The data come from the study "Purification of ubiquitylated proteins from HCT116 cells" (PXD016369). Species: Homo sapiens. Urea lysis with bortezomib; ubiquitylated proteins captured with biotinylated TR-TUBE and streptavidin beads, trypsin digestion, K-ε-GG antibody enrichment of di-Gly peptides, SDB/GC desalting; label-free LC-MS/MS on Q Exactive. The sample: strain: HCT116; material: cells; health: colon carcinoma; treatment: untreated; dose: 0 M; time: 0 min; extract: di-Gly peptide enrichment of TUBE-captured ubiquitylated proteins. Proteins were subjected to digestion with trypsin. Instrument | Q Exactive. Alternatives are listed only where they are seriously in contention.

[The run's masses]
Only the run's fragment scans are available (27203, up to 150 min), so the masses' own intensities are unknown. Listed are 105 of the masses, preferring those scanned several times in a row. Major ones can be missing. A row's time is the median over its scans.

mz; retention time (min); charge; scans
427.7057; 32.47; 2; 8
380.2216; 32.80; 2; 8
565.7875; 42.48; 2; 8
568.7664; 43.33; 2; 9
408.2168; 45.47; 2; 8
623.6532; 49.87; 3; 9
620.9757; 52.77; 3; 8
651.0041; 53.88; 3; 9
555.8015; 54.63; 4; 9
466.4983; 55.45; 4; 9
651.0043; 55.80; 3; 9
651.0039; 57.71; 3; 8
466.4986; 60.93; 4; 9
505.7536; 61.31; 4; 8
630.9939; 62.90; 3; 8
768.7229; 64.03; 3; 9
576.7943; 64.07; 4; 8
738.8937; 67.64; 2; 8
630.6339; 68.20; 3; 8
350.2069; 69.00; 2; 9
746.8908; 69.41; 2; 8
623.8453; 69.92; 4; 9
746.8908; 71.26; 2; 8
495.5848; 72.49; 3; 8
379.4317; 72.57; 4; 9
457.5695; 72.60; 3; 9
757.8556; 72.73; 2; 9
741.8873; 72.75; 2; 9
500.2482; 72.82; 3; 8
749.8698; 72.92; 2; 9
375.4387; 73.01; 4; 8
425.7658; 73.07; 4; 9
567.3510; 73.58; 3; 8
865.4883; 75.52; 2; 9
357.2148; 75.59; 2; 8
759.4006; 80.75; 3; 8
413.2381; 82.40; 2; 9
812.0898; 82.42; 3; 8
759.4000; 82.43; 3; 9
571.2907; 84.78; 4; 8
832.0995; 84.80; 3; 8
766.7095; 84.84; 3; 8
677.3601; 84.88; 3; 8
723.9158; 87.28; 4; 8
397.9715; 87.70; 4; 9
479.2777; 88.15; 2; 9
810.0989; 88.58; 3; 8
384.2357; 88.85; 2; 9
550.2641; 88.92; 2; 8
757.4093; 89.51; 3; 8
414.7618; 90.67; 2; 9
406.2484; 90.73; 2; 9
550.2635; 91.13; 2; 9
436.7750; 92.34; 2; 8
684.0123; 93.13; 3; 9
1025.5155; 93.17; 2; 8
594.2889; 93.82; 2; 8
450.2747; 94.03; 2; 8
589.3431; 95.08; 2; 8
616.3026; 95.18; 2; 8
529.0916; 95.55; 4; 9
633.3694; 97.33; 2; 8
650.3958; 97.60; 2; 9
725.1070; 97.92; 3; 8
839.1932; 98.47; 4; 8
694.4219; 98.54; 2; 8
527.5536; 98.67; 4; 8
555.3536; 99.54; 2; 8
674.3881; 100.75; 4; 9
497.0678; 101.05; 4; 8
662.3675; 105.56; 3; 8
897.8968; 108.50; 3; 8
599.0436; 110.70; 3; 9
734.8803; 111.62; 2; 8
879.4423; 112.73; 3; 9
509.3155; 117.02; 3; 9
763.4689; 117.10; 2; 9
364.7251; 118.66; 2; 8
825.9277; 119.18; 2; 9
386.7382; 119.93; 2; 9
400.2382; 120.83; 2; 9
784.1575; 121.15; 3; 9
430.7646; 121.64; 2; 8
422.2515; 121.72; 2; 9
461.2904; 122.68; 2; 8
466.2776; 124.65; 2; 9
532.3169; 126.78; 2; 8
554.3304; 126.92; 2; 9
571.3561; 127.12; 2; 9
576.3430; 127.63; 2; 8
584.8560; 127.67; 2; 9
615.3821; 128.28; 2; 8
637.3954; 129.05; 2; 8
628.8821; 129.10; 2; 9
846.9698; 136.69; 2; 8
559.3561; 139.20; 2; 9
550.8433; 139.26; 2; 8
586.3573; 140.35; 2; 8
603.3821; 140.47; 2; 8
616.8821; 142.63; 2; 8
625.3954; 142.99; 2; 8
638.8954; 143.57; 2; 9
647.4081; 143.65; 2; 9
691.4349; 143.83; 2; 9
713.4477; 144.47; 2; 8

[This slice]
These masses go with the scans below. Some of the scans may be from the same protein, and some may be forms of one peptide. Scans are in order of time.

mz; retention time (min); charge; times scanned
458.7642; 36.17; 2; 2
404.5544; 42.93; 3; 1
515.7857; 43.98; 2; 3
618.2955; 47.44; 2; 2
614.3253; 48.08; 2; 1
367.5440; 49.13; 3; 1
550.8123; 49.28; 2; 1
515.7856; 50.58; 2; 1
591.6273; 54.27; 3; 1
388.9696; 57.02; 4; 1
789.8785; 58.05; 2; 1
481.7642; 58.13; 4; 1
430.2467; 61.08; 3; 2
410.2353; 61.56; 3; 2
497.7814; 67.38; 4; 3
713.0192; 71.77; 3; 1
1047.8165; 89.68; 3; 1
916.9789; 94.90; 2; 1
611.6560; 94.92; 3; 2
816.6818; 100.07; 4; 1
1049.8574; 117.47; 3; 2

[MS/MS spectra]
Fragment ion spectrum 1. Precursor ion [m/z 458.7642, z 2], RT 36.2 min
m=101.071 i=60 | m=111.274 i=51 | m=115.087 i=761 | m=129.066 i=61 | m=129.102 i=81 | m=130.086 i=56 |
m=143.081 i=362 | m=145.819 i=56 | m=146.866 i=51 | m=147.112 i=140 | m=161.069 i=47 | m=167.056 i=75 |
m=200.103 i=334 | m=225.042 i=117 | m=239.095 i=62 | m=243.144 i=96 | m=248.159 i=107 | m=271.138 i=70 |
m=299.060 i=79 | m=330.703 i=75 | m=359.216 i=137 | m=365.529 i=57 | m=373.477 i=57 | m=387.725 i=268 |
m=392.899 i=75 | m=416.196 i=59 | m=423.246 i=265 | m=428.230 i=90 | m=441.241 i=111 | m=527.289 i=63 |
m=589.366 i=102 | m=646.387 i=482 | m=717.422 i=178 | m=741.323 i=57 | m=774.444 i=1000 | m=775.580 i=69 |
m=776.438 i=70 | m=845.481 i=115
Best hit: AAGAGK(+114.04)VTK 0.99
Annotation:
m=101.071 i=60 [int. AG-CO] | m=111.274 i=51 [unknown] | m=115.087 i=761 [a2] | m=129.066 i=61 [int. AG] | m=129.102 i=81 [y1-H2O] | m=130.086 i=56 [y1-NH3] |
m=143.081 i=362 [b2] | m=145.819 i=56 [unknown] | m=146.866 i=51 [unknown] | m=147.112 i=140 [y1] | m=161.069 i=47 [unknown] | m=167.056 i=75 [unknown] |
m=200.103 i=334 [b3] | m=225.042 i=117 [unknown] | m=239.095 i=62 [unknown] | m=243.144 i=96 [a4] | m=248.159 i=107 [y2] | m=271.138 i=70 [b4] |
m=299.060 i=79 [unknown] | m=330.703 i=75 [unknown] | m=359.216 i=137 [y6 2+] | m=365.529 i=57 [unknown] | m=373.477 i=57 [unknown] | m=387.725 i=268 [y7 2+] |
m=392.899 i=75 [unknown] | m=416.196 i=59 [unknown] | m=423.246 i=265 [y8 2+] | m=428.230 i=90 [unknown] | m=441.241 i=111 [unknown] | m=527.289 i=63 [unknown] |
m=589.366 i=102 [y4] | m=646.387 i=482 [y5] | m=717.422 i=178 [y6] | m=741.323 i=57 [unknown] | m=774.444 i=1000 [y7] | m=775.580 i=69 [unknown] |
m=776.438 i=70 [unknown] | m=845.481 i=115 [y8]

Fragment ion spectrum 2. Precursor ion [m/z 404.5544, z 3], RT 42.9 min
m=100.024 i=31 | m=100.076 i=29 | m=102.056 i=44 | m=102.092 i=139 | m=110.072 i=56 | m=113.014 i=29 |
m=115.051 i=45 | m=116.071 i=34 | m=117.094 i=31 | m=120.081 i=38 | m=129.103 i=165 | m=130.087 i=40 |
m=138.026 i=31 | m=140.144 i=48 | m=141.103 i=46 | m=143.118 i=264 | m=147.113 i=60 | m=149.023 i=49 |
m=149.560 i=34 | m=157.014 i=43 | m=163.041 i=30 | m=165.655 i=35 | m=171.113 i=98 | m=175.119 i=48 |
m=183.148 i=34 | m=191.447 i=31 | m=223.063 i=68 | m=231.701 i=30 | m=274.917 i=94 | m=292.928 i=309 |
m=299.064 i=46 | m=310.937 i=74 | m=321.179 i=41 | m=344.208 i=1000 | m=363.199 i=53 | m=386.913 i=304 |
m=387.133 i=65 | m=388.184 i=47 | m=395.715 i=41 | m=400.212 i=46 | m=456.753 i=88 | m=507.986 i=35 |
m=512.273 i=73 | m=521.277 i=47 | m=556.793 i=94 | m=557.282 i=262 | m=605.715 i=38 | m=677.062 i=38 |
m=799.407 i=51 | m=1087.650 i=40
Best hit: VAELK(+114.04)GHTSR 0.99
Annotation:
m=100.024 i=31 [unknown] | m=100.076 i=29 [unknown] | m=102.056 i=44 [immonium E] | m=102.092 i=139 [unknown] | m=110.072 i=56 [immonium H] | m=113.014 i=29 [unknown] |
m=115.051 i=45 [unknown] | m=116.071 i=34 [unknown] | m=117.094 i=31 [unknown] | m=120.081 i=38 [unknown] | m=129.103 i=165 [unknown] | m=130.087 i=40 [unknown] |
m=138.026 i=31 [unknown] | m=140.144 i=48 [unknown] | m=141.103 i=46 [unknown] | m=143.118 i=264 [a2] | m=147.113 i=60 [unknown] | m=149.023 i=49 [unknown] |
m=149.560 i=34 [unknown] | m=157.014 i=43 [unknown] | m=163.041 i=30 [unknown] | m=165.655 i=35 [unknown] | m=171.113 i=98 [b2] | m=175.119 i=48 [y1] |
m=183.148 i=34 [unknown] | m=191.447 i=31 [unknown] | m=223.063 i=68 [unknown] | m=231.701 i=30 [unknown] | m=274.917 i=94 [unknown] | m=292.928 i=309 [unknown] |
m=299.064 i=46 [unknown] | m=310.937 i=74 [unknown] | m=321.179 i=41 [unknown] | m=344.208 i=1000 [unknown] | m=363.199 i=53 [y3] | m=386.913 i=304 [unknown] |
m=387.133 i=65 [unknown] | m=388.184 i=47 [unknown] | m=395.715 i=41 [unknown] | m=400.212 i=46 [y6 2+] | m=456.753 i=88 [y7 2+] | m=507.986 i=35 [unknown] |
m=512.273 i=73 [y8-H2O 2+] | m=521.277 i=47 [y8 2+] | m=556.793 i=94 [y9 2+] | m=557.282 i=262 [y5] | m=605.715 i=38 [unknown] | m=677.062 i=38 [unknown] |
m=799.407 i=51 [unknown] | m=1087.650 i=40 [unknown]

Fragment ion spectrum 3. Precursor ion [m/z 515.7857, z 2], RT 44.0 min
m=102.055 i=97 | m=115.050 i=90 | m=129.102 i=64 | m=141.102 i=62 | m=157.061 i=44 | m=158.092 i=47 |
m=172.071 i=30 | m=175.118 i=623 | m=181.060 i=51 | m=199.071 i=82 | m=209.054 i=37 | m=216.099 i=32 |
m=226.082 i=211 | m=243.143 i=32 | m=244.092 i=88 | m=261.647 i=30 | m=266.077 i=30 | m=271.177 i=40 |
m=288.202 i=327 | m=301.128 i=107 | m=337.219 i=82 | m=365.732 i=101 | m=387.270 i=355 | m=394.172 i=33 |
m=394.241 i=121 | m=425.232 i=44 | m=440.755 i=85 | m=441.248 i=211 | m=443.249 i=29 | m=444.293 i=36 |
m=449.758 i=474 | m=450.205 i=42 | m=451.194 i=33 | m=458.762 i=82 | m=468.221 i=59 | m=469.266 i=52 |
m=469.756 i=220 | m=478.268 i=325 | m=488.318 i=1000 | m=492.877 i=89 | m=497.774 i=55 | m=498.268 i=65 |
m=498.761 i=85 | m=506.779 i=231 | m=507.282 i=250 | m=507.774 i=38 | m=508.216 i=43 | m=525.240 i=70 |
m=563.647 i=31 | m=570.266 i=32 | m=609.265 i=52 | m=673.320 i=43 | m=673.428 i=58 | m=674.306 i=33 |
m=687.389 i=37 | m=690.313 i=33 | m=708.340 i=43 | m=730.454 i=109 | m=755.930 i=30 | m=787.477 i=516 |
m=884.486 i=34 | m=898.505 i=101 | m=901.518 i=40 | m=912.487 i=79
Best hit: ENGK(+114.04)TVIR 0.99
Annotation:
m=102.055 i=97 [a1] | m=115.050 i=90 [unknown] | m=129.102 i=64 [unknown] | m=141.102 i=62 [unknown] | m=157.061 i=44 [unknown] | m=158.092 i=47 [y1-NH3] |
m=172.071 i=30 [int. NG] | m=175.118 i=623 [y1] | m=181.060 i=51 [unknown] | m=199.071 i=82 [unknown] | m=209.054 i=37 [unknown] | m=216.099 i=32 [a2] |
m=226.082 i=211 [b2-H2O] | m=243.143 i=32 [unknown] | m=244.092 i=88 [b2] | m=261.647 i=30 [unknown] | m=266.077 i=30 [unknown] | m=271.177 i=40 [y2-NH3] |
m=288.202 i=327 [y2] | m=301.128 i=107 [unknown] | m=337.219 i=82 [unknown] | m=365.732 i=101 [y5 2+] | m=387.270 i=355 [y3] | m=394.172 i=33 [unknown] |
m=394.241 i=121 [y6 2+] | m=425.232 i=44 [unknown] | m=440.755 i=85 [unknown] | m=441.248 i=211 [unknown] | m=443.249 i=29 [unknown] | m=444.293 i=36 [unknown] |
m=449.758 i=474 [unknown] | m=450.205 i=42 [unknown] | m=451.194 i=33 [unknown] | m=458.762 i=82 [unknown] | m=468.221 i=59 [unknown] | m=469.266 i=52 [unknown] |
m=469.756 i=220 [unknown] | m=478.268 i=325 [unknown] | m=488.318 i=1000 [y4] | m=492.877 i=89 [unknown] | m=497.774 i=55 [unknown] | m=498.268 i=65 [unknown] |
m=498.761 i=85 [unknown] | m=506.779 i=231 [p-H2O 2+] | m=507.282 i=250 [p-H2O 2+ M+1] | m=507.774 i=38 [unknown] | m=508.216 i=43 [unknown] | m=525.240 i=70 [b4-H2O] |
m=563.647 i=31 [unknown] | m=570.266 i=32 [unknown] | m=609.265 i=52 [unknown] | m=673.320 i=43 [unknown] | m=673.428 i=58 [unknown] | m=674.306 i=33 [unknown] |
m=687.389 i=37 [unknown] | m=690.313 i=33 [unknown] | m=708.340 i=43 [unknown] | m=730.454 i=109 [y5] | m=755.930 i=30 [unknown] | m=787.477 i=516 [y6] |
m=884.486 i=34 [y7-NH3] | m=898.505 i=101 [unknown] | m=901.518 i=40 [y7] | m=912.487 i=79 [unknown]

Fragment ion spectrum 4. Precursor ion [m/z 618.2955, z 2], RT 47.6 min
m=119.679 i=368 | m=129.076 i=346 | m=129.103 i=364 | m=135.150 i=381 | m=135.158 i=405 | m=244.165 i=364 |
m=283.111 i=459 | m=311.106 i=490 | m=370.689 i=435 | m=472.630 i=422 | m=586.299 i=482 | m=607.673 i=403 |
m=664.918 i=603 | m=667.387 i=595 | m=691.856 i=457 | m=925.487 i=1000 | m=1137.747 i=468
Best hit: M(+15.99)YEEHLK(+114.04)R 0.85
Annotation:
m=119.679 i=368 [unknown] | m=129.076 i=346 [unknown] | m=129.103 i=364 [unknown] | m=135.150 i=381 [unknown] | m=135.158 i=405 [unknown] | m=244.165 i=364 [unknown] |
m=283.111 i=459 [a2] | m=311.106 i=490 [b2] | m=370.689 i=435 [unknown] | m=472.630 i=422 [unknown] | m=586.299 i=482 [p-CH4SO 2+] | m=607.673 i=403 [unknown] |
m=664.918 i=603 [unknown] | m=667.387 i=595 [y4] | m=691.856 i=457 [unknown] | m=925.487 i=1000 [y6] | m=1137.747 i=468 [unknown]

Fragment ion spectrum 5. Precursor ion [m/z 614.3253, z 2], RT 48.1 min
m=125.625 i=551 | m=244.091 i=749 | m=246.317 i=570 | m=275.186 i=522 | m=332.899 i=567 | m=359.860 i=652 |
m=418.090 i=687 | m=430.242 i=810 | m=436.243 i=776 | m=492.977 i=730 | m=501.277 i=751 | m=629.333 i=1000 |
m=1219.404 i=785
Best hit: DAGLK(+114.04)QAPASR 0.99
Annotation:
m=125.625 i=551 [unknown] | m=244.091 i=749 [b3] | m=246.317 i=570 [unknown] | m=275.186 i=522 [unknown] | m=332.899 i=567 [unknown] | m=359.860 i=652 [unknown] |
m=418.090 i=687 [unknown] | m=430.242 i=810 [y4] | m=436.243 i=776 [y7 2+] | m=492.977 i=730 [unknown] | m=501.277 i=751 [y5] | m=629.333 i=1000 [y6] |
m=1219.404 i=785 [unknown]

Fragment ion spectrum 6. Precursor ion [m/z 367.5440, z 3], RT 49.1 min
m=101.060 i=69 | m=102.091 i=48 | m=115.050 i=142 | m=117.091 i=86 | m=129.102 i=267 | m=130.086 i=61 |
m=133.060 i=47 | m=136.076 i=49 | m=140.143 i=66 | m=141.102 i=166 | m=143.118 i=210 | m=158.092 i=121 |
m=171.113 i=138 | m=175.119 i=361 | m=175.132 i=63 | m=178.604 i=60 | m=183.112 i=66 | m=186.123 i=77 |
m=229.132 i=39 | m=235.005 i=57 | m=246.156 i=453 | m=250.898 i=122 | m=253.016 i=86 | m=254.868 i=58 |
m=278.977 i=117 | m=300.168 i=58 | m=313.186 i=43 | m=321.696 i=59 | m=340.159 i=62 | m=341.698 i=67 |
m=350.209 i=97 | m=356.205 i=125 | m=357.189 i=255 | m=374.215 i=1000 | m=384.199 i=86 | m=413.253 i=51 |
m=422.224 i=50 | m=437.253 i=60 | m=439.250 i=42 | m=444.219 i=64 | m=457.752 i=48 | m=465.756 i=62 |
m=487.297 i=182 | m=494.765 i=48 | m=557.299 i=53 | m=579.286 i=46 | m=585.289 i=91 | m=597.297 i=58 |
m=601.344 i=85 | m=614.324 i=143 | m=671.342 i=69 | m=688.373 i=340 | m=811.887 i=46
Best hit: LGK(+114.04)SNIQAR 0.99
Annotation:
m=101.060 i=69 [unknown] | m=102.091 i=48 [unknown] | m=115.050 i=142 [unknown] | m=117.091 i=86 [unknown] | m=129.102 i=267 [unknown] | m=130.086 i=61 [unknown] |
m=133.060 i=47 [unknown] | m=136.076 i=49 [unknown] | m=140.143 i=66 [unknown] | m=141.102 i=166 [unknown] | m=143.118 i=210 [a2] | m=158.092 i=121 [y1-NH3] |
m=171.113 i=138 [b2] | m=175.119 i=361 [y1] | m=175.132 i=63 [unknown] | m=178.604 i=60 [unknown] | m=183.112 i=66 [unknown] | m=186.123 i=77 [unknown] |
m=229.132 i=39 [y2-NH3] | m=235.005 i=57 [unknown] | m=246.156 i=453 [y2] | m=250.898 i=122 [unknown] | m=253.016 i=86 [unknown] | m=254.868 i=58 [unknown] |
m=278.977 i=117 [unknown] | m=300.168 i=58 [int. GK(+114.04)] | m=313.186 i=43 [int. IQA] | m=321.696 i=59 [unknown] | m=340.159 i=62 [unknown] | m=341.698 i=67 [unknown] |
m=350.209 i=97 [unknown] | m=356.205 i=125 [y3-H2O] | m=357.189 i=255 [y3-NH3] | m=374.215 i=1000 [y3] | m=384.199 i=86 [unknown] | m=413.253 i=51 [b3] |
m=422.224 i=50 [unknown] | m=437.253 i=60 [unknown] | m=439.250 i=42 [unknown] | m=444.219 i=64 [int. K(+114.04)SN] | m=457.752 i=48 [unknown] | m=465.756 i=62 [y7 2+] |
m=487.297 i=182 [y4] | m=494.765 i=48 [unknown] | m=557.299 i=53 [unknown] | m=579.286 i=46 [unknown] | m=585.289 i=91 [unknown] | m=597.297 i=58 [b5-NH3] |
m=601.344 i=85 [y5] | m=614.324 i=143 [b5] | m=671.342 i=69 [y6-NH3] | m=688.373 i=340 [y6] | m=811.887 i=46 [unknown]

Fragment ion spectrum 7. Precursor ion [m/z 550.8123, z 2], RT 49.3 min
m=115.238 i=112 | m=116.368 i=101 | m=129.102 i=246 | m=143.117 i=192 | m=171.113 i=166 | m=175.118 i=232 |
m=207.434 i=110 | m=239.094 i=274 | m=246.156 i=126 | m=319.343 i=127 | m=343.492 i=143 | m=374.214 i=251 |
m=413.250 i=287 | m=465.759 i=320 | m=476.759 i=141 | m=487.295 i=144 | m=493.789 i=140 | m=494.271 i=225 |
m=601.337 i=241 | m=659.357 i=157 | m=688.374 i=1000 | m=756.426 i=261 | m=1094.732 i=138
The same neutral mass as scan 6, in a different charge state and at about the same time. Recurring here: scan 6's b3, y1, y2, y3, y4, y5, y6 and y7 2+.
Best hit: LGK(+114.04)SNIQAR 0.99
Annotation:
m=115.238 i=112 [unknown] | m=116.368 i=101 [unknown] | m=129.102 i=246 [unknown] | m=143.117 i=192 [a2] | m=171.113 i=166 [b2] | m=175.118 i=232 [y1] |
m=207.434 i=110 [unknown] | m=239.094 i=274 [unknown] | m=246.156 i=126 [y2] | m=319.343 i=127 [unknown] | m=343.492 i=143 [unknown] | m=374.214 i=251 [y3] |
m=413.250 i=287 [b3] | m=465.759 i=320 [y7 2+] | m=476.759 i=141 [unknown] | m=487.295 i=144 [y4] | m=493.789 i=140 [unknown] | m=494.271 i=225 [y8 2+] |
m=601.337 i=241 [y5] | m=659.357 i=157 [unknown] | m=688.374 i=1000 [y6] | m=756.426 i=261 [unknown] | m=1094.732 i=138 [unknown]

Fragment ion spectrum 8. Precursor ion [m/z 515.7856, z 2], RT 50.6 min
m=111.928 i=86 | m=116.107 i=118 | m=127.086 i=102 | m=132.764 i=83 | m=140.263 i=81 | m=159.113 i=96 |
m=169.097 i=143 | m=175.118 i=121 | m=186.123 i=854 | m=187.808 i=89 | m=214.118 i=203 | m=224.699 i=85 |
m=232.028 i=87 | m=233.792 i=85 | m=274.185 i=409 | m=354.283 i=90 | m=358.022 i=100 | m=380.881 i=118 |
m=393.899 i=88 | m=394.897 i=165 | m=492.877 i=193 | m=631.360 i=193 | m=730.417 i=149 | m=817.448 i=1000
Best hit: NVSVK(+114.04)DVR 0.99
Annotation:
m=111.928 i=86 [unknown] | m=116.107 i=118 [unknown] | m=127.086 i=102 [unknown] | m=132.764 i=83 [unknown] | m=140.263 i=81 [unknown] | m=159.113 i=96 [unknown] |
m=169.097 i=143 [unknown] | m=175.118 i=121 [y1] | m=186.123 i=854 [a2] | m=187.808 i=89 [unknown] | m=214.118 i=203 [b2] | m=224.699 i=85 [unknown] |
m=232.028 i=87 [unknown] | m=233.792 i=85 [unknown] | m=274.185 i=409 [y2] | m=354.283 i=90 [unknown] | m=358.022 i=100 [unknown] | m=380.881 i=118 [unknown] |
m=393.899 i=88 [unknown] | m=394.897 i=165 [unknown] | m=492.877 i=193 [unknown] | m=631.360 i=193 [unknown] | m=730.417 i=149 [y5] | m=817.448 i=1000 [y6]

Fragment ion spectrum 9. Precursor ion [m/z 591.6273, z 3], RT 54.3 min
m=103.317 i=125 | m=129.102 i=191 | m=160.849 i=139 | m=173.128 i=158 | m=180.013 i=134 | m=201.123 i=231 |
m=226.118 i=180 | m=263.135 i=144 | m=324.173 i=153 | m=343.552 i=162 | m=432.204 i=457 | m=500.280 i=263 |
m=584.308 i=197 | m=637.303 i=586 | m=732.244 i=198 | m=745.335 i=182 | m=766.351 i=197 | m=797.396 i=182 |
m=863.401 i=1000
Best hit: LSGK(+114.04)PQNAPEGYQNR 0.90
Annotation:
m=103.317 i=125 [unknown] | m=129.102 i=191 [unknown] | m=160.849 i=139 [unknown] | m=173.128 i=158 [a2] | m=180.013 i=134 [unknown] | m=201.123 i=231 [b2] |
m=226.118 i=180 [int. PQ] | m=263.135 i=144 [unknown] | m=324.173 i=153 [unknown] | m=343.552 i=162 [unknown] | m=432.204 i=457 [y7 2+] | m=500.280 i=263 [b4] |
m=584.308 i=197 [unknown] | m=637.303 i=586 [y5] | m=732.244 i=198 [unknown] | m=745.335 i=182 [unknown] | m=766.351 i=197 [y6] | m=797.396 i=182 [unknown] |
m=863.401 i=1000 [y7]

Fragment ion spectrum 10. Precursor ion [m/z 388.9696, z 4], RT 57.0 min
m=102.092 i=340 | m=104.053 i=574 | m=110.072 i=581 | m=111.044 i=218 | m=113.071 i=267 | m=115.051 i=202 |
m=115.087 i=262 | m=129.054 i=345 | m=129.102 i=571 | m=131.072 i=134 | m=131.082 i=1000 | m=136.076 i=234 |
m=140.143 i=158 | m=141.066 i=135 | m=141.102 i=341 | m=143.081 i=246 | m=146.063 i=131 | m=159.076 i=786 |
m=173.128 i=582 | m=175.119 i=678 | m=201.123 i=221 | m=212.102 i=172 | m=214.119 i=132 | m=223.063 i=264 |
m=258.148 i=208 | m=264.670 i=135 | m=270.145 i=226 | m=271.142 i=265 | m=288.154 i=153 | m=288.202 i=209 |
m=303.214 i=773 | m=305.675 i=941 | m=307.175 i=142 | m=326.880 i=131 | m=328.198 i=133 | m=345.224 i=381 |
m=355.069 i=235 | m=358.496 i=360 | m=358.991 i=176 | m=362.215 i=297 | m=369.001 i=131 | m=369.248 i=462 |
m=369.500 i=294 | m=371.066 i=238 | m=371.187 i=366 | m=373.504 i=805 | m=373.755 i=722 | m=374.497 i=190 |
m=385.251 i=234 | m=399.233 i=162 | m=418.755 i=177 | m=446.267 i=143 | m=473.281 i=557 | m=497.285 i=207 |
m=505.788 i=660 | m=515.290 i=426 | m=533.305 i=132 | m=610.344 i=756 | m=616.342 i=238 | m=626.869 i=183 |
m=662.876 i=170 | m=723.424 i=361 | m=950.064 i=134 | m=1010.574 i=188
Best hit: ASAAK(+114.04)SSLIHQGIR 0.99
Annotation:
m=102.092 i=340 [unknown] | m=104.053 i=574 [unknown] | m=110.072 i=581 [immonium H] | m=111.044 i=218 [unknown] | m=113.071 i=267 [unknown] | m=115.051 i=202 [unknown] |
m=115.087 i=262 [unknown] | m=129.054 i=345 [unknown] | m=129.102 i=571 [unknown] | m=131.072 i=134 [unknown] | m=131.082 i=1000 [a2] | m=136.076 i=234 [unknown] |
m=140.143 i=158 [unknown] | m=141.066 i=135 [b2-H2O] | m=141.102 i=341 [unknown] | m=143.081 i=246 [unknown] | m=146.063 i=131 [unknown] | m=159.076 i=786 [b2] |
m=173.128 i=582 [unknown] | m=175.119 i=678 [y1] | m=201.123 i=221 [unknown] | m=212.102 i=172 [b3-H2O] | m=214.119 i=132 [unknown] | m=223.063 i=264 [unknown] |
m=258.148 i=208 [unknown] | m=264.670 i=135 [unknown] | m=270.145 i=226 [int. SSL-H2O] | m=271.142 i=265 [unknown] | m=288.154 i=153 [int. SSL] | m=288.202 i=209 [y2] |
m=303.214 i=773 [unknown] | m=305.675 i=941 [y5 2+] | m=307.175 i=142 [unknown] | m=326.880 i=131 [unknown] | m=328.198 i=133 [y3-NH3] | m=345.224 i=381 [y3] |
m=355.069 i=235 [unknown] | m=358.496 i=360 [unknown] | m=358.991 i=176 [unknown] | m=362.215 i=297 [y6 2+] | m=369.001 i=131 [unknown] | m=369.248 i=462 [unknown] |
m=369.500 i=294 [unknown] | m=371.066 i=238 [unknown] | m=371.187 i=366 [unknown] | m=373.504 i=805 [unknown] | m=373.755 i=722 [unknown] | m=374.497 i=190 [unknown] |
m=385.251 i=234 [unknown] | m=399.233 i=162 [unknown] | m=418.755 i=177 [y7 2+] | m=446.267 i=143 [unknown] | m=473.281 i=557 [y4] | m=497.285 i=207 [y9-NH3 2+] |
m=505.788 i=660 [y9 2+] | m=515.290 i=426 [unknown] | m=533.305 i=132 [unknown] | m=610.344 i=756 [y5] | m=616.342 i=238 [unknown] | m=626.869 i=183 [y10 2+] |
m=662.876 i=170 [unknown] | m=723.424 i=361 [y6] | m=950.064 i=134 [unknown] | m=1010.574 i=188 [y9]

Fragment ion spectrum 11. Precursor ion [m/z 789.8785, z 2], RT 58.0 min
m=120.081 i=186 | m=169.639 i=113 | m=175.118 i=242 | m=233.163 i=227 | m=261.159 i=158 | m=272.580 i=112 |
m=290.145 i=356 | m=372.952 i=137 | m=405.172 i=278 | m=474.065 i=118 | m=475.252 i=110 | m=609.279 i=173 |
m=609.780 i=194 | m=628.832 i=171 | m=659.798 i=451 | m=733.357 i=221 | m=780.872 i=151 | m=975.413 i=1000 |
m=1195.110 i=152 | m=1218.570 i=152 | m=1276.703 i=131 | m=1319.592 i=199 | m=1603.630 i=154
Best hit: FLTK(+114.04)GDNNAVDDR 0.99
Annotation:
m=120.081 i=186 [immonium F] | m=169.639 i=113 [unknown] | m=175.118 i=242 [y1] | m=233.163 i=227 [a2] | m=261.159 i=158 [b2] | m=272.580 i=112 [unknown] |
m=290.145 i=356 [y2] | m=372.952 i=137 [unknown] | m=405.172 i=278 [y3] | m=474.065 i=118 [unknown] | m=475.252 i=110 [unknown] | m=609.279 i=173 [y10 2+] |
m=609.780 i=194 [y10 2+ M+1] | m=628.832 i=171 [unknown] | m=659.798 i=451 [y11 2+] | m=733.357 i=221 [unknown] | m=780.872 i=151 [p-H2O 2+] | m=975.413 i=1000 [y9] |
m=1195.110 i=152 [unknown] | m=1218.570 i=152 [unknown] | m=1276.703 i=131 [unknown] | m=1319.592 i=199 [unknown] | m=1603.630 i=154 [unknown]

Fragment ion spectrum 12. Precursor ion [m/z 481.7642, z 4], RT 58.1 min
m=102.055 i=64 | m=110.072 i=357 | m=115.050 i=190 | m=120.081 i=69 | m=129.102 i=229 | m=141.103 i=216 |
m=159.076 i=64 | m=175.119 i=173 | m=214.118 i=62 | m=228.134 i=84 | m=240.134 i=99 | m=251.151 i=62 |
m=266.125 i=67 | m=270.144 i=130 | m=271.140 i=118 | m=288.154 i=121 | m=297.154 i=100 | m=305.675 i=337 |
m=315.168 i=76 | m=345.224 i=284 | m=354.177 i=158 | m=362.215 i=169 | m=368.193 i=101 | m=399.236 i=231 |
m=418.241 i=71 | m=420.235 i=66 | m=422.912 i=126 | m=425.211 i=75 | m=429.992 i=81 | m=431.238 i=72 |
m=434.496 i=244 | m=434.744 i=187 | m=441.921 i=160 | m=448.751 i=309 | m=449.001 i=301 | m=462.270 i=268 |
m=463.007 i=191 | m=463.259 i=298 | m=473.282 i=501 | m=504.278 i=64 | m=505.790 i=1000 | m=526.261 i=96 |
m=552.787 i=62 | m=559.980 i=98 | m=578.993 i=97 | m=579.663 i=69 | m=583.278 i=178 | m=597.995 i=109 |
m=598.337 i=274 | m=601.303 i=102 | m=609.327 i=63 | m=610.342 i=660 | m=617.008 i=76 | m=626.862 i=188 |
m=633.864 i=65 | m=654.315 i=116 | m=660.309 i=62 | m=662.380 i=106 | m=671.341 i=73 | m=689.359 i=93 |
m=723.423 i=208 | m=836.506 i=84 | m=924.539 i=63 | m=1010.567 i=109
Relative to scan 10, the neutral mass is about 371.18 Da heavier. Recurring here: that scan's y4, y5, y5 2+, y6, y6 2+, y9, y9 2+ and y10 2+.
Best hit: EK(+114.04)ASAAK(+114.04)SSLIHQGIR 0.85
Annotation:
m=102.055 i=64 [a1] | m=110.072 i=357 [immonium H] | m=115.050 i=190 [unknown] | m=120.081 i=69 [unknown] | m=129.102 i=229 [unknown] | m=141.103 i=216 [unknown] |
m=159.076 i=64 [int. AS] | m=175.119 i=173 [y1] | m=214.118 i=62 [unknown] | m=228.134 i=84 [unknown] | m=240.134 i=99 [unknown] | m=251.151 i=62 [int. IH] |
m=266.125 i=67 [int. HQ] | m=270.144 i=130 [int. SSL-H2O] | m=271.140 i=118 [unknown] | m=288.154 i=121 [int. SSL] | m=297.154 i=100 [unknown] | m=305.675 i=337 [y5 2+] |
m=315.168 i=76 [unknown] | m=345.224 i=284 [y3] | m=354.177 i=158 [b2-H2O] | m=362.215 i=169 [y6 2+] | m=368.193 i=101 [unknown] | m=399.236 i=231 [unknown] |
m=418.241 i=71 [y10 3+] | m=420.235 i=66 [unknown] | m=422.912 i=126 [unknown] | m=425.211 i=75 [b3-H2O] | m=429.992 i=81 [unknown] | m=431.238 i=72 [unknown] |
m=434.496 i=244 [unknown] | m=434.744 i=187 [unknown] | m=441.921 i=160 [y11 3+] | m=448.751 i=309 [unknown] | m=449.001 i=301 [unknown] | m=462.270 i=268 [y8 2+] |
m=463.007 i=191 [unknown] | m=463.259 i=298 [unknown] | m=473.282 i=501 [y4] | m=504.278 i=64 [unknown] | m=505.790 i=1000 [y9 2+] | m=526.261 i=96 [unknown] |
m=552.787 i=62 [unknown] | m=559.980 i=98 [unknown] | m=578.993 i=97 [unknown] | m=579.663 i=69 [unknown] | m=583.278 i=178 [b5-H2O] | m=597.995 i=109 [unknown] |
m=598.337 i=274 [unknown] | m=601.303 i=102 [b5] | m=609.327 i=63 [unknown] | m=610.342 i=660 [y5] | m=617.008 i=76 [unknown] | m=626.862 i=188 [y10 2+] |
m=633.864 i=65 [unknown] | m=654.315 i=116 [b6-H2O] | m=660.309 i=62 [unknown] | m=662.380 i=106 [y11 2+] | m=671.341 i=73 [unknown] | m=689.359 i=93 [unknown] |
m=723.423 i=208 [y6] | m=836.506 i=84 [y7] | m=924.539 i=63 [unknown] | m=1010.567 i=109 [y9]

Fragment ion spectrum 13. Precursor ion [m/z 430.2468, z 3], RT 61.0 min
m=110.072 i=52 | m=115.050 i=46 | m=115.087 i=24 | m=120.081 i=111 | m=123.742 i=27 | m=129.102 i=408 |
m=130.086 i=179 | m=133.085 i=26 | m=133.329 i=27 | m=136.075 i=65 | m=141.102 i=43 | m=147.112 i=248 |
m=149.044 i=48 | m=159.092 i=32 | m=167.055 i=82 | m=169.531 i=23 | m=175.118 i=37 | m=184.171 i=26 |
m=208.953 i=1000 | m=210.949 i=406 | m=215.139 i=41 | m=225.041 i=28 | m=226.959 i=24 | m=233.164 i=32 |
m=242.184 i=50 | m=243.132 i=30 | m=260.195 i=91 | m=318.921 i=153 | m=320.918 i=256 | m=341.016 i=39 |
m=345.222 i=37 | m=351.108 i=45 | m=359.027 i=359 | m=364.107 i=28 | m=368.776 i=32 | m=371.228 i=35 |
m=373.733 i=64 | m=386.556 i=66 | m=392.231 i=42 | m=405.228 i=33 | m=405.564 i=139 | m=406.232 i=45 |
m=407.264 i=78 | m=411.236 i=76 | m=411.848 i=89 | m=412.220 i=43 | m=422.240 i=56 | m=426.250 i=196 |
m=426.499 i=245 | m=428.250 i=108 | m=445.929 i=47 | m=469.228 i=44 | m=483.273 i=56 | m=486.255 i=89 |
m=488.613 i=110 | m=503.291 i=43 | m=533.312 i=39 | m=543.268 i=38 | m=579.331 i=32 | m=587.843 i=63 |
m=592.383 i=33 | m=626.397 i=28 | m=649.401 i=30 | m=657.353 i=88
Best hit: KLEDGPK(+114.04)FLK 0.99
Annotation:
m=110.072 i=52 [unknown] | m=115.050 i=46 [unknown] | m=115.087 i=24 [unknown] | m=120.081 i=111 [immonium F] | m=123.742 i=27 [unknown] | m=129.102 i=408 [y1-H2O] |
m=130.086 i=179 [y1-NH3] | m=133.085 i=26 [unknown] | m=133.329 i=27 [unknown] | m=136.075 i=65 [unknown] | m=141.102 i=43 [unknown] | m=147.112 i=248 [y1] |
m=149.044 i=48 [unknown] | m=159.092 i=32 [unknown] | m=167.055 i=82 [unknown] | m=169.531 i=23 [unknown] | m=175.118 i=37 [unknown] | m=184.171 i=26 [unknown] |
m=208.953 i=1000 [unknown] | m=210.949 i=406 [unknown] | m=215.139 i=41 [unknown] | m=225.041 i=28 [unknown] | m=226.959 i=24 [unknown] | m=233.164 i=32 [unknown] |
m=242.184 i=50 [b2] | m=243.132 i=30 [unknown] | m=260.195 i=91 [y2] | m=318.921 i=153 [unknown] | m=320.918 i=256 [unknown] | m=341.016 i=39 [unknown] |
m=345.222 i=37 [unknown] | m=351.108 i=45 [unknown] | m=359.027 i=359 [unknown] | m=364.107 i=28 [unknown] | m=368.776 i=32 [unknown] | m=371.228 i=35 [b3] |
m=373.733 i=64 [y5 2+] | m=386.556 i=66 [unknown] | m=392.231 i=42 [unknown] | m=405.228 i=33 [unknown] | m=405.564 i=139 [unknown] | m=406.232 i=45 [unknown] |
m=407.264 i=78 [y3] | m=411.236 i=76 [unknown] | m=411.848 i=89 [unknown] | m=412.220 i=43 [unknown] | m=422.240 i=56 [unknown] | m=426.250 i=196 [unknown] |
m=426.499 i=245 [unknown] | m=428.250 i=108 [unknown] | m=445.929 i=47 [unknown] | m=469.228 i=44 [b4-NH3] | m=483.273 i=56 [unknown] | m=486.255 i=89 [b4] |
m=488.613 i=110 [unknown] | m=503.291 i=43 [unknown] | m=533.312 i=39 [unknown] | m=543.268 i=38 [unknown] | m=579.331 i=32 [unknown] | m=587.843 i=63 [unknown] |
m=592.383 i=33 [unknown] | m=626.397 i=28 [unknown] | m=649.401 i=30 [y4] | m=657.353 i=88 [unknown]

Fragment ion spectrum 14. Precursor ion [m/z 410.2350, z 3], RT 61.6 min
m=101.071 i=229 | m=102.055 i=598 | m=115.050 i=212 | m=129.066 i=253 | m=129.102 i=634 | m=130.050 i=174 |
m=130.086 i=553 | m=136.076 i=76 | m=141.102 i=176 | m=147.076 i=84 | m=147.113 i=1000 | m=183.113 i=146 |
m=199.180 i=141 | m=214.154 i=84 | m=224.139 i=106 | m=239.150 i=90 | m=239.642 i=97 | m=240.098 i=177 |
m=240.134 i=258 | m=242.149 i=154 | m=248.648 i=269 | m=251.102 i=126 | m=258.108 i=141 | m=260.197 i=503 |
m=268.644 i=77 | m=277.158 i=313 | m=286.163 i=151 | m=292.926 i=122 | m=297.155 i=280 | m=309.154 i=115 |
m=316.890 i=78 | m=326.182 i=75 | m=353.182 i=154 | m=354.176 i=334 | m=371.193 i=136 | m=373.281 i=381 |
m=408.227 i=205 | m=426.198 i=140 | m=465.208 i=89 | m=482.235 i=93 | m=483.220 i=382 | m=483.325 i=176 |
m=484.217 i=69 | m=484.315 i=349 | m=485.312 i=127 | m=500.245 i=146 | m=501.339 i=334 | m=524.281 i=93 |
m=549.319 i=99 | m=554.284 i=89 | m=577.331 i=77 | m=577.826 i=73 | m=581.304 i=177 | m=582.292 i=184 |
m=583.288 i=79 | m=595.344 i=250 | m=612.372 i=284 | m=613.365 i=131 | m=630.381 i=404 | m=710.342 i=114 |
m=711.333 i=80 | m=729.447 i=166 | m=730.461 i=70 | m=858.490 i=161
Best hit: QK(+114.04)EVEQLIK 0.99
Annotation:
m=101.071 i=229 [a1] | m=102.055 i=598 [immonium E] | m=115.050 i=212 [unknown] | m=129.066 i=253 [unknown] | m=129.102 i=634 [y1-H2O] | m=130.050 i=174 [unknown] |
m=130.086 i=553 [y1-NH3] | m=136.076 i=76 [unknown] | m=141.102 i=176 [unknown] | m=147.076 i=84 [unknown] | m=147.113 i=1000 [y1] | m=183.113 i=146 [unknown] |
m=199.180 i=141 [unknown] | m=214.154 i=84 [int. QL-CO] | m=224.139 i=106 [unknown] | m=239.150 i=90 [unknown] | m=239.642 i=97 [unknown] | m=240.098 i=177 [int. EQ-H2O] |
m=240.134 i=258 [unknown] | m=242.149 i=154 [int. QL] | m=248.648 i=269 [unknown] | m=251.102 i=126 [unknown] | m=258.108 i=141 [int. EQ] | m=260.197 i=503 [y2] |
m=268.644 i=77 [unknown] | m=277.158 i=313 [unknown] | m=286.163 i=151 [unknown] | m=292.926 i=122 [unknown] | m=297.155 i=280 [unknown] | m=309.154 i=115 [unknown] |
m=316.890 i=78 [unknown] | m=326.182 i=75 [unknown] | m=353.182 i=154 [int. EQL-H2O] | m=354.176 i=334 [b2-NH3] | m=371.193 i=136 [int. EQL] | m=373.281 i=381 [y3] |
m=408.227 i=205 [unknown] | m=426.198 i=140 [unknown] | m=465.208 i=89 [unknown] | m=482.235 i=93 [b3-H2O] | m=483.220 i=382 [b3-NH3] | m=483.325 i=176 [y4-H2O] |
m=484.217 i=69 [unknown] | m=484.315 i=349 [y4-NH3] | m=485.312 i=127 [unknown] | m=500.245 i=146 [b3] | m=501.339 i=334 [y4] | m=524.281 i=93 [unknown] |
m=549.319 i=99 [unknown] | m=554.284 i=89 [unknown] | m=577.331 i=77 [unknown] | m=577.826 i=73 [unknown] | m=581.304 i=177 [b4-H2O] | m=582.292 i=184 [b4-NH3] |
m=583.288 i=79 [unknown] | m=595.344 i=250 [unknown] | m=612.372 i=284 [y5-H2O] | m=613.365 i=131 [unknown] | m=630.381 i=404 [y5] | m=710.342 i=114 [b5-H2O] |
m=711.333 i=80 [b5-NH3] | m=729.447 i=166 [y6] | m=730.461 i=70 [unknown] | m=858.490 i=161 [y7]

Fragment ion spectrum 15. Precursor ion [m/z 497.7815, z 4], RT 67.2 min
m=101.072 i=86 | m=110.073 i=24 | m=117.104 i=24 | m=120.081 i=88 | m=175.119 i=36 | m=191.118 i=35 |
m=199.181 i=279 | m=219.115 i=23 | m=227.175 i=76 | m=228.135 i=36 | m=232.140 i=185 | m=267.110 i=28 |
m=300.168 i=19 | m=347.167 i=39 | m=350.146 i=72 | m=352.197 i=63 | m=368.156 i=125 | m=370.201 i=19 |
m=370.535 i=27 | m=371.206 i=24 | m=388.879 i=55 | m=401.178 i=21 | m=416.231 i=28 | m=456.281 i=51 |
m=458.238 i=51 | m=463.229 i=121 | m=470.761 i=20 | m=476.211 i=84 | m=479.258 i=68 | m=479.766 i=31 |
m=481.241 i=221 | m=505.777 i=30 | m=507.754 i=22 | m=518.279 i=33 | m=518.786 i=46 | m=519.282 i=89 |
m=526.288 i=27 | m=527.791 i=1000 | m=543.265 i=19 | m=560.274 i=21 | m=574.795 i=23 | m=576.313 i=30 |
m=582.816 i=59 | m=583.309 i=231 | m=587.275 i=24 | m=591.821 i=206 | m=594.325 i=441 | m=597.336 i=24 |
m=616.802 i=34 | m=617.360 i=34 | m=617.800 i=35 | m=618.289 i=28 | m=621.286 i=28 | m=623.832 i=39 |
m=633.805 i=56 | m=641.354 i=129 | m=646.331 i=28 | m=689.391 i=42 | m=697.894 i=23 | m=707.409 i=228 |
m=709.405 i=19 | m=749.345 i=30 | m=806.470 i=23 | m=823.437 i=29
Best hit: (+42.01)-SHTILLVQPTK(+114.04)RPEGR 0.99
Annotation:
m=101.072 i=86 [immonium Q] | m=110.073 i=24 [immonium H] | m=117.104 i=24 [unknown] | m=120.081 i=88 [unknown] | m=175.119 i=36 [y1] | m=191.118 i=35 [unknown] |
m=199.181 i=279 [int. IL-CO] | m=219.115 i=23 [unknown] | m=227.175 i=76 [int. IL] | m=228.135 i=36 [int. VQ] | m=232.140 i=185 [y2] | m=267.110 i=28 [b2] |
m=300.168 i=19 [unknown] | m=347.167 i=39 [unknown] | m=350.146 i=72 [b3-H2O] | m=352.197 i=63 [y8 3+] | m=368.156 i=125 [b3] | m=370.201 i=19 [unknown] |
m=370.535 i=27 [unknown] | m=371.206 i=24 [unknown] | m=388.879 i=55 [unknown] | m=401.178 i=21 [unknown] | m=416.231 i=28 [unknown] | m=456.281 i=51 [unknown] |
m=458.238 i=51 [y4] | m=463.229 i=121 [b4-H2O] | m=470.761 i=20 [unknown] | m=476.211 i=84 [unknown] | m=479.258 i=68 [unknown] | m=479.766 i=31 [unknown] |
m=481.241 i=221 [b4] | m=505.777 i=30 [unknown] | m=507.754 i=22 [unknown] | m=518.279 i=33 [unknown] | m=518.786 i=46 [y8-H2O 2+] | m=519.282 i=89 [y8-NH3 2+] |
m=526.288 i=27 [unknown] | m=527.791 i=1000 [y8 2+] | m=543.265 i=19 [unknown] | m=560.274 i=21 [unknown] | m=574.795 i=23 [unknown] | m=576.313 i=30 [b5-H2O] |
m=582.816 i=59 [y9-H2O 2+] | m=583.309 i=231 [y9-NH3 2+] | m=587.275 i=24 [unknown] | m=591.821 i=206 [y9 2+] | m=594.325 i=441 [b5] | m=597.336 i=24 [unknown] |
m=616.802 i=34 [unknown] | m=617.360 i=34 [unknown] | m=617.800 i=35 [unknown] | m=618.289 i=28 [unknown] | m=621.286 i=28 [unknown] | m=623.832 i=39 [unknown] |
m=633.805 i=56 [unknown] | m=641.354 i=129 [y10 2+] | m=646.331 i=28 [unknown] | m=689.391 i=42 [b6-H2O] | m=697.894 i=23 [y11 2+] | m=707.409 i=228 [b6] |
m=709.405 i=19 [unknown] | m=749.345 i=30 [unknown] | m=806.470 i=23 [b7] | m=823.437 i=29 [int. PTK(+114.04)RPE]

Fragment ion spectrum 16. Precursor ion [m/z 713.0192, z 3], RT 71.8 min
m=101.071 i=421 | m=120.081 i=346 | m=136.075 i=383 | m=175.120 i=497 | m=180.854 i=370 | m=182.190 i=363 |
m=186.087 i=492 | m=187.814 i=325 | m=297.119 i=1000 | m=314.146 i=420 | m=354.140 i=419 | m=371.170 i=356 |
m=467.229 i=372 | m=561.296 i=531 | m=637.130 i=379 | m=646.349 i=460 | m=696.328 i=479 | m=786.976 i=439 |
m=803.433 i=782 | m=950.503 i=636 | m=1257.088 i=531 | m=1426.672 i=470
Best hit: QGQGQLVTC(+57.02)SGAFK(+114.04)EGSLR 0.90
Annotation:
m=101.071 i=421 [a1] | m=120.081 i=346 [immonium F] | m=136.075 i=383 [unknown] | m=175.120 i=497 [y1] | m=180.854 i=370 [unknown] | m=182.190 i=363 [unknown] |
m=186.087 i=492 [b2] | m=187.814 i=325 [unknown] | m=297.119 i=1000 [b3-NH3] | m=314.146 i=420 [b3] | m=354.140 i=419 [b4-NH3] | m=371.170 i=356 [b4] |
m=467.229 i=372 [unknown] | m=561.296 i=531 [y5] | m=637.130 i=379 [unknown] | m=646.349 i=460 [unknown] | m=696.328 i=479 [unknown] | m=786.976 i=439 [unknown] |
m=803.433 i=782 [y6] | m=950.503 i=636 [y7] | m=1257.088 i=531 [unknown] | m=1426.672 i=470 [y12]

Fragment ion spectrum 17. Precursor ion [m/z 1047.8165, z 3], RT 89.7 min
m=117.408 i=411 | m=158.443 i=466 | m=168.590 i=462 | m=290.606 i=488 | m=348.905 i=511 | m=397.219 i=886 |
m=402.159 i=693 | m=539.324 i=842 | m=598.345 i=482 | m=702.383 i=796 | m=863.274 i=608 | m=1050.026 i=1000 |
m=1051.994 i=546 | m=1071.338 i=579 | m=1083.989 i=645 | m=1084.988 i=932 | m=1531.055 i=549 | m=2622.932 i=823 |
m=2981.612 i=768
Best hit: SGDAAIVDM(+15.99)VPGK(+114.04)PM(+15.99)C(+57.02)VESFSDYPPLGR 0.60
Annotation:
m=117.408 i=411 [unknown] | m=158.443 i=466 [unknown] | m=168.590 i=462 [unknown] | m=290.606 i=488 [unknown] | m=348.905 i=511 [unknown] | m=397.219 i=886 [int. PGK(+114.04)] |
m=402.159 i=693 [b5] | m=539.324 i=842 [y5] | m=598.345 i=482 [unknown] | m=702.383 i=796 [y6] | m=863.274 i=608 [unknown] | m=1050.026 i=1000 [unknown] |
m=1051.994 i=546 [unknown] | m=1071.338 i=579 [unknown] | m=1083.989 i=645 [y18 2+] | m=1084.988 i=932 [unknown] | m=1531.055 i=549 [unknown] | m=2622.932 i=823 [unknown] |
m=2981.612 i=768 [unknown]

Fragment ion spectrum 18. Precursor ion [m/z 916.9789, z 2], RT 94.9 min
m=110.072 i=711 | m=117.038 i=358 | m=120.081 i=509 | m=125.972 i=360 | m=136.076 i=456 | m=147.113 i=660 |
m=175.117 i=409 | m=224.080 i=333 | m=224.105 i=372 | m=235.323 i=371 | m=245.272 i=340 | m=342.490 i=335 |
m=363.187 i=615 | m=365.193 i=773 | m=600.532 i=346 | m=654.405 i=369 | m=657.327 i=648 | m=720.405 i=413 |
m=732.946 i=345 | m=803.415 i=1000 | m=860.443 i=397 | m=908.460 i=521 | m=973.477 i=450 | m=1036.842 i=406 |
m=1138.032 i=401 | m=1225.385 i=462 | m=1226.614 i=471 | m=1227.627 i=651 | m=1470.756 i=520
Best hit: NIHK(+114.04)LLDEVFFSEK 0.98
Annotation:
m=110.072 i=711 [immonium H] | m=117.038 i=358 [unknown] | m=120.081 i=509 [immonium F] | m=125.972 i=360 [unknown] | m=136.076 i=456 [unknown] | m=147.113 i=660 [y1] |
m=175.117 i=409 [unknown] | m=224.080 i=333 [unknown] | m=224.105 i=372 [unknown] | m=235.323 i=371 [unknown] | m=245.272 i=340 [unknown] | m=342.490 i=335 [unknown] |
m=363.187 i=615 [y3] | m=365.193 i=773 [b3] | m=600.532 i=346 [unknown] | m=654.405 i=369 [unknown] | m=657.327 i=648 [y5] | m=720.405 i=413 [b5] |
m=732.946 i=345 [unknown] | m=803.415 i=1000 [y12 2+] | m=860.443 i=397 [unknown] | m=908.460 i=521 [p-NH3 2+] | m=973.477 i=450 [unknown] | m=1036.842 i=406 [unknown] |
m=1138.032 i=401 [unknown] | m=1225.385 i=462 [unknown] | m=1226.614 i=471 [y10] | m=1227.627 i=651 [y10 M+1] | m=1470.756 i=520 [b11]

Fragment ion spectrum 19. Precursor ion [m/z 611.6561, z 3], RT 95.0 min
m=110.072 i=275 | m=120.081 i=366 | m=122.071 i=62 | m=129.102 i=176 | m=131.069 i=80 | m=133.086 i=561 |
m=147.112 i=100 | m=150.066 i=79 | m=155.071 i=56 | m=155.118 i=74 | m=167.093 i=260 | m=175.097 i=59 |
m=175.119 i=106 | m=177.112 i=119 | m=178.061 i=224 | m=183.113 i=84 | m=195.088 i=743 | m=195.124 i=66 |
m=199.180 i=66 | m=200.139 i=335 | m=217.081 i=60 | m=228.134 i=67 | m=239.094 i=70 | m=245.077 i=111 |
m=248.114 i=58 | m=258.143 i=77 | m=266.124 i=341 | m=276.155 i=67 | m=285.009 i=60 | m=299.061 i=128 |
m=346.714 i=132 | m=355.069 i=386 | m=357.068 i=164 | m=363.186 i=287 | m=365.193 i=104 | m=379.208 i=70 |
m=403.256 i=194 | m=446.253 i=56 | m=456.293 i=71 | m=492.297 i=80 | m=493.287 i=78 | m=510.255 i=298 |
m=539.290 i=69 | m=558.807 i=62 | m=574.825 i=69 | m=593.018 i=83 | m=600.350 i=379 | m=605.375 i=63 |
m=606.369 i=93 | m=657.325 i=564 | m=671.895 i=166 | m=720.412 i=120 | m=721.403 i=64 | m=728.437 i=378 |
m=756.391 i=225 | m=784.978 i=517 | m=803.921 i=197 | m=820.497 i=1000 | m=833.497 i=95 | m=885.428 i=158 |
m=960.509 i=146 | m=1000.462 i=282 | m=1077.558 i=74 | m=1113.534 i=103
The same neutral mass as scan 18, at another charge and at about the same time. The peaks in common include that scan's b3, b5, y1, y3 and y5.
Best hit: NIHK(+114.04)LLDEVFFSEK 0.99
Annotation:
m=110.072 i=275 [immonium H] | m=120.081 i=366 [immonium F] | m=122.071 i=62 [unknown] | m=129.102 i=176 [y1-H2O] | m=131.069 i=80 [unknown] | m=133.086 i=561 [unknown] |
m=147.112 i=100 [y1] | m=150.066 i=79 [unknown] | m=155.071 i=56 [unknown] | m=155.118 i=74 [unknown] | m=167.093 i=260 [unknown] | m=175.097 i=59 [unknown] |
m=175.119 i=106 [unknown] | m=177.112 i=119 [unknown] | m=178.061 i=224 [unknown] | m=183.113 i=84 [unknown] | m=195.088 i=743 [unknown] | m=195.124 i=66 [unknown] |
m=199.180 i=66 [unknown] | m=200.139 i=335 [a2] | m=217.081 i=60 [unknown] | m=228.134 i=67 [b2] | m=239.094 i=70 [unknown] | m=245.077 i=111 [unknown] |
m=248.114 i=58 [unknown] | m=258.143 i=77 [y2-H2O] | m=266.124 i=341 [unknown] | m=276.155 i=67 [y2] | m=285.009 i=60 [unknown] | m=299.061 i=128 [unknown] |
m=346.714 i=132 [unknown] | m=355.069 i=386 [unknown] | m=357.068 i=164 [unknown] | m=363.186 i=287 [y3] | m=365.193 i=104 [b3] | m=379.208 i=70 [unknown] |
m=403.256 i=194 [unknown] | m=446.253 i=56 [unknown] | m=456.293 i=71 [unknown] | m=492.297 i=80 [unknown] | m=493.287 i=78 [int. IHK(+114.04)] | m=510.255 i=298 [y4] |
m=539.290 i=69 [b8 2+] | m=558.807 i=62 [unknown] | m=574.825 i=69 [unknown] | m=593.018 i=83 [unknown] | m=600.350 i=379 [unknown] | m=605.375 i=63 [unknown] |
m=606.369 i=93 [int. IHK(+114.04)L] | m=657.325 i=564 [y5] | m=671.895 i=166 [unknown] | m=720.412 i=120 [b5] | m=721.403 i=64 [unknown] | m=728.437 i=378 [unknown] |
m=756.391 i=225 [y6] | m=784.978 i=517 [unknown] | m=803.921 i=197 [unknown] | m=820.497 i=1000 [unknown] | m=833.497 i=95 [b6] | m=885.428 i=158 [y7] |
m=960.509 i=146 [unknown] | m=1000.462 i=282 [y8] | m=1077.558 i=74 [b8] | m=1113.534 i=103 [y9]
Apparently also in the isolation window: GHALLILRPEELGFLR/3 at m/z 612.03, with y1 175.12, b2 195.09, b3 266.12, b4 379.21, b6 605.38, y8 960.51

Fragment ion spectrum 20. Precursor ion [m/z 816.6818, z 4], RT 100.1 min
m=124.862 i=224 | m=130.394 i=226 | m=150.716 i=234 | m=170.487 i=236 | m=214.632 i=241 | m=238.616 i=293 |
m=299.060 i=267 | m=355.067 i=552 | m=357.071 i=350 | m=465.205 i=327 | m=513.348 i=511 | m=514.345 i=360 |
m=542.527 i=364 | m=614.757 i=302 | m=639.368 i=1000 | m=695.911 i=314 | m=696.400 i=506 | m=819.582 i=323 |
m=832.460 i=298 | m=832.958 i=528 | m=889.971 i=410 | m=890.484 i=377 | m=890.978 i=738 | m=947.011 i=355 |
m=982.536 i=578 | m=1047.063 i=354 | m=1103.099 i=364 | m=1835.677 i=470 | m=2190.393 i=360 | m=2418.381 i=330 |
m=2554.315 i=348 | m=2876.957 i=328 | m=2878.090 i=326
Best hit: K(+114.04)DGNASGTTLLEALDC(+57.02)ILPPTRPTDKPLR 0.60
Annotation:
m=124.862 i=224 [unknown] | m=130.394 i=226 [unknown] | m=150.716 i=234 [unknown] | m=170.487 i=236 [unknown] | m=214.632 i=241 [unknown] | m=238.616 i=293 [unknown] |
m=299.060 i=267 [unknown] | m=355.067 i=552 [unknown] | m=357.071 i=350 [unknown] | m=465.205 i=327 [b9-NH3 2+] | m=513.348 i=511 [y4] | m=514.345 i=360 [unknown] |
m=542.527 i=364 [unknown] | m=614.757 i=302 [unknown] | m=639.368 i=1000 [y11 2+] | m=695.911 i=314 [y12 2+] | m=696.400 i=506 [unknown] | m=819.582 i=323 [unknown] |
m=832.460 i=298 [y14 2+] | m=832.958 i=528 [y14 2+ M+1] | m=889.971 i=410 [y15 2+] | m=890.484 i=377 [unknown] | m=890.978 i=738 [unknown] | m=947.011 i=355 [unknown] |
m=982.536 i=578 [unknown] | m=1047.063 i=354 [unknown] | m=1103.099 i=364 [y19 2+] | m=1835.677 i=470 [unknown] | m=2190.393 i=360 [unknown] | m=2418.381 i=330 [unknown] |
m=2554.315 i=348 [unknown] | m=2876.957 i=328 [unknown] | m=2878.090 i=326 [unknown]

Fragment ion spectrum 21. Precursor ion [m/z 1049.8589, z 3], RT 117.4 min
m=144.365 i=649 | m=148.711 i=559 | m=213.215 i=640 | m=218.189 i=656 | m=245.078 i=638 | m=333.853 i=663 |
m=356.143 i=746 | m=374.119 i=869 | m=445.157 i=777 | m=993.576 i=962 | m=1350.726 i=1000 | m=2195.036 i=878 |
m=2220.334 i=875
Best hit: (+42.01)-SDEASAITSYEK(+114.04)FLTPEEPFPLLGPPR 0.60
Annotation:
m=144.365 i=649 [unknown] | m=148.711 i=559 [unknown] | m=213.215 i=640 [unknown] | m=218.189 i=656 [unknown] | m=245.078 i=638 [b2] | m=333.853 i=663 [unknown] |
m=356.143 i=746 [int. PEE] | m=374.119 i=869 [b3] | m=445.157 i=777 [b4] | m=993.576 i=962 [y9] | m=1350.726 i=1000 [unknown] | m=2195.036 i=878 [unknown] |
m=2220.334 i=875 [unknown]

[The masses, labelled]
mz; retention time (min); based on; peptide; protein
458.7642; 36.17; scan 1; AAGAGK(+114.04)VTK; EEF1A1 (or a close relative)
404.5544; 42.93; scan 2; VAELK(+114.04)GHTSR; CDC20
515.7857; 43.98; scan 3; ENGK(+114.04)TVIR; PSMA4
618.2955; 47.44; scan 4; M(+15.99)YEEHLK(+114.04)R; ERH
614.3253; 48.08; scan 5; DAGLK(+114.04)QAPASR; SEPTIN9
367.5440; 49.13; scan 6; LGK(+114.04)SNIQAR; CHTOP
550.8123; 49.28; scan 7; LGK(+114.04)SNIQAR; CHTOP
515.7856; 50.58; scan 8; NVSVK(+114.04)DVR; EEF1A1 (or a close relative)
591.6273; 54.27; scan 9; LSGK(+114.04)PQNAPEGYQNR; CDC20
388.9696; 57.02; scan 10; ASAAK(+114.04)SSLIHQGIR; CDC20
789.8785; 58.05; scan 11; FLTK(+114.04)GDNNAVDDR; SEC11A (or a close relative)
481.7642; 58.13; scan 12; EK(+114.04)ASAAK(+114.04)SSLIHQGIR; CDC20
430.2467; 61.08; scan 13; KLEDGPK(+114.04)FLK; EEF1A1 (or a close relative)
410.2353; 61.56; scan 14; QK(+114.04)EVEQLIK; PSMA4
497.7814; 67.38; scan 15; (+42.01)-SHTILLVQPTK(+114.04)RPEGR; ERH
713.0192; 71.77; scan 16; QGQGQLVTC(+57.02)SGAFK(+114.04)EGSLR; DDB1
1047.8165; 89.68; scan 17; SGDAAIVDM(+15.99)VPGK(+114.04)PM(+15.99)C(+57.02)VESFSDYPPLGR (uncertain); EEF1A1 (or a close relative), if the peptide is right
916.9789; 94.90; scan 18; NIHK(+114.04)LLDEVFFSEK; PSMA4
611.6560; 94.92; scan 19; NIHK(+114.04)LLDEVFFSEK; PSMA4
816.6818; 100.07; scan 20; K(+114.04)DGNASGTTLLEALDC(+57.02)ILPPTRPTDKPLR (uncertain); EEF1A1 (or a close relative), if the peptide is right
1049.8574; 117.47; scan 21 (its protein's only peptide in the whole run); (+42.01)-SDEASAITSYEK(+114.04)FLTPEEPFPLLGPPR (uncertain); FAM199X, if the peptide is right (rests on one peptide)

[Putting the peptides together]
- Scans 1, 8 and 13: 3 peptides of Elongation factor 1-alpha 1 (EEF1A1, P68104). These scans cover residues 314-321, 386-395 and 445-453 of its 462 residues. Each could also come from a close relative. Scans 17 and 20 may belong here too.
- Scans 2, 9, 10 and 12: 4 peptides of Cell division cycle protein 20 homolog (CDC20, Q12834). These scans cover residues 133-147, 436-445 and 484-499 of its 499 residues.
- Scans 3, 14, 18 and 19: 3 peptides of Proteasome subunit alpha type-4 (PSMA4, P25789). These scans cover residues 51-64, 219-226 and 230-238 of its 261 residues.
- Scans 4 and 15: 2 peptides of Enhancer of rudimentary homolog (ERH, P84090). These scans cover residues 2-17 and 35-42 of its 104 residues.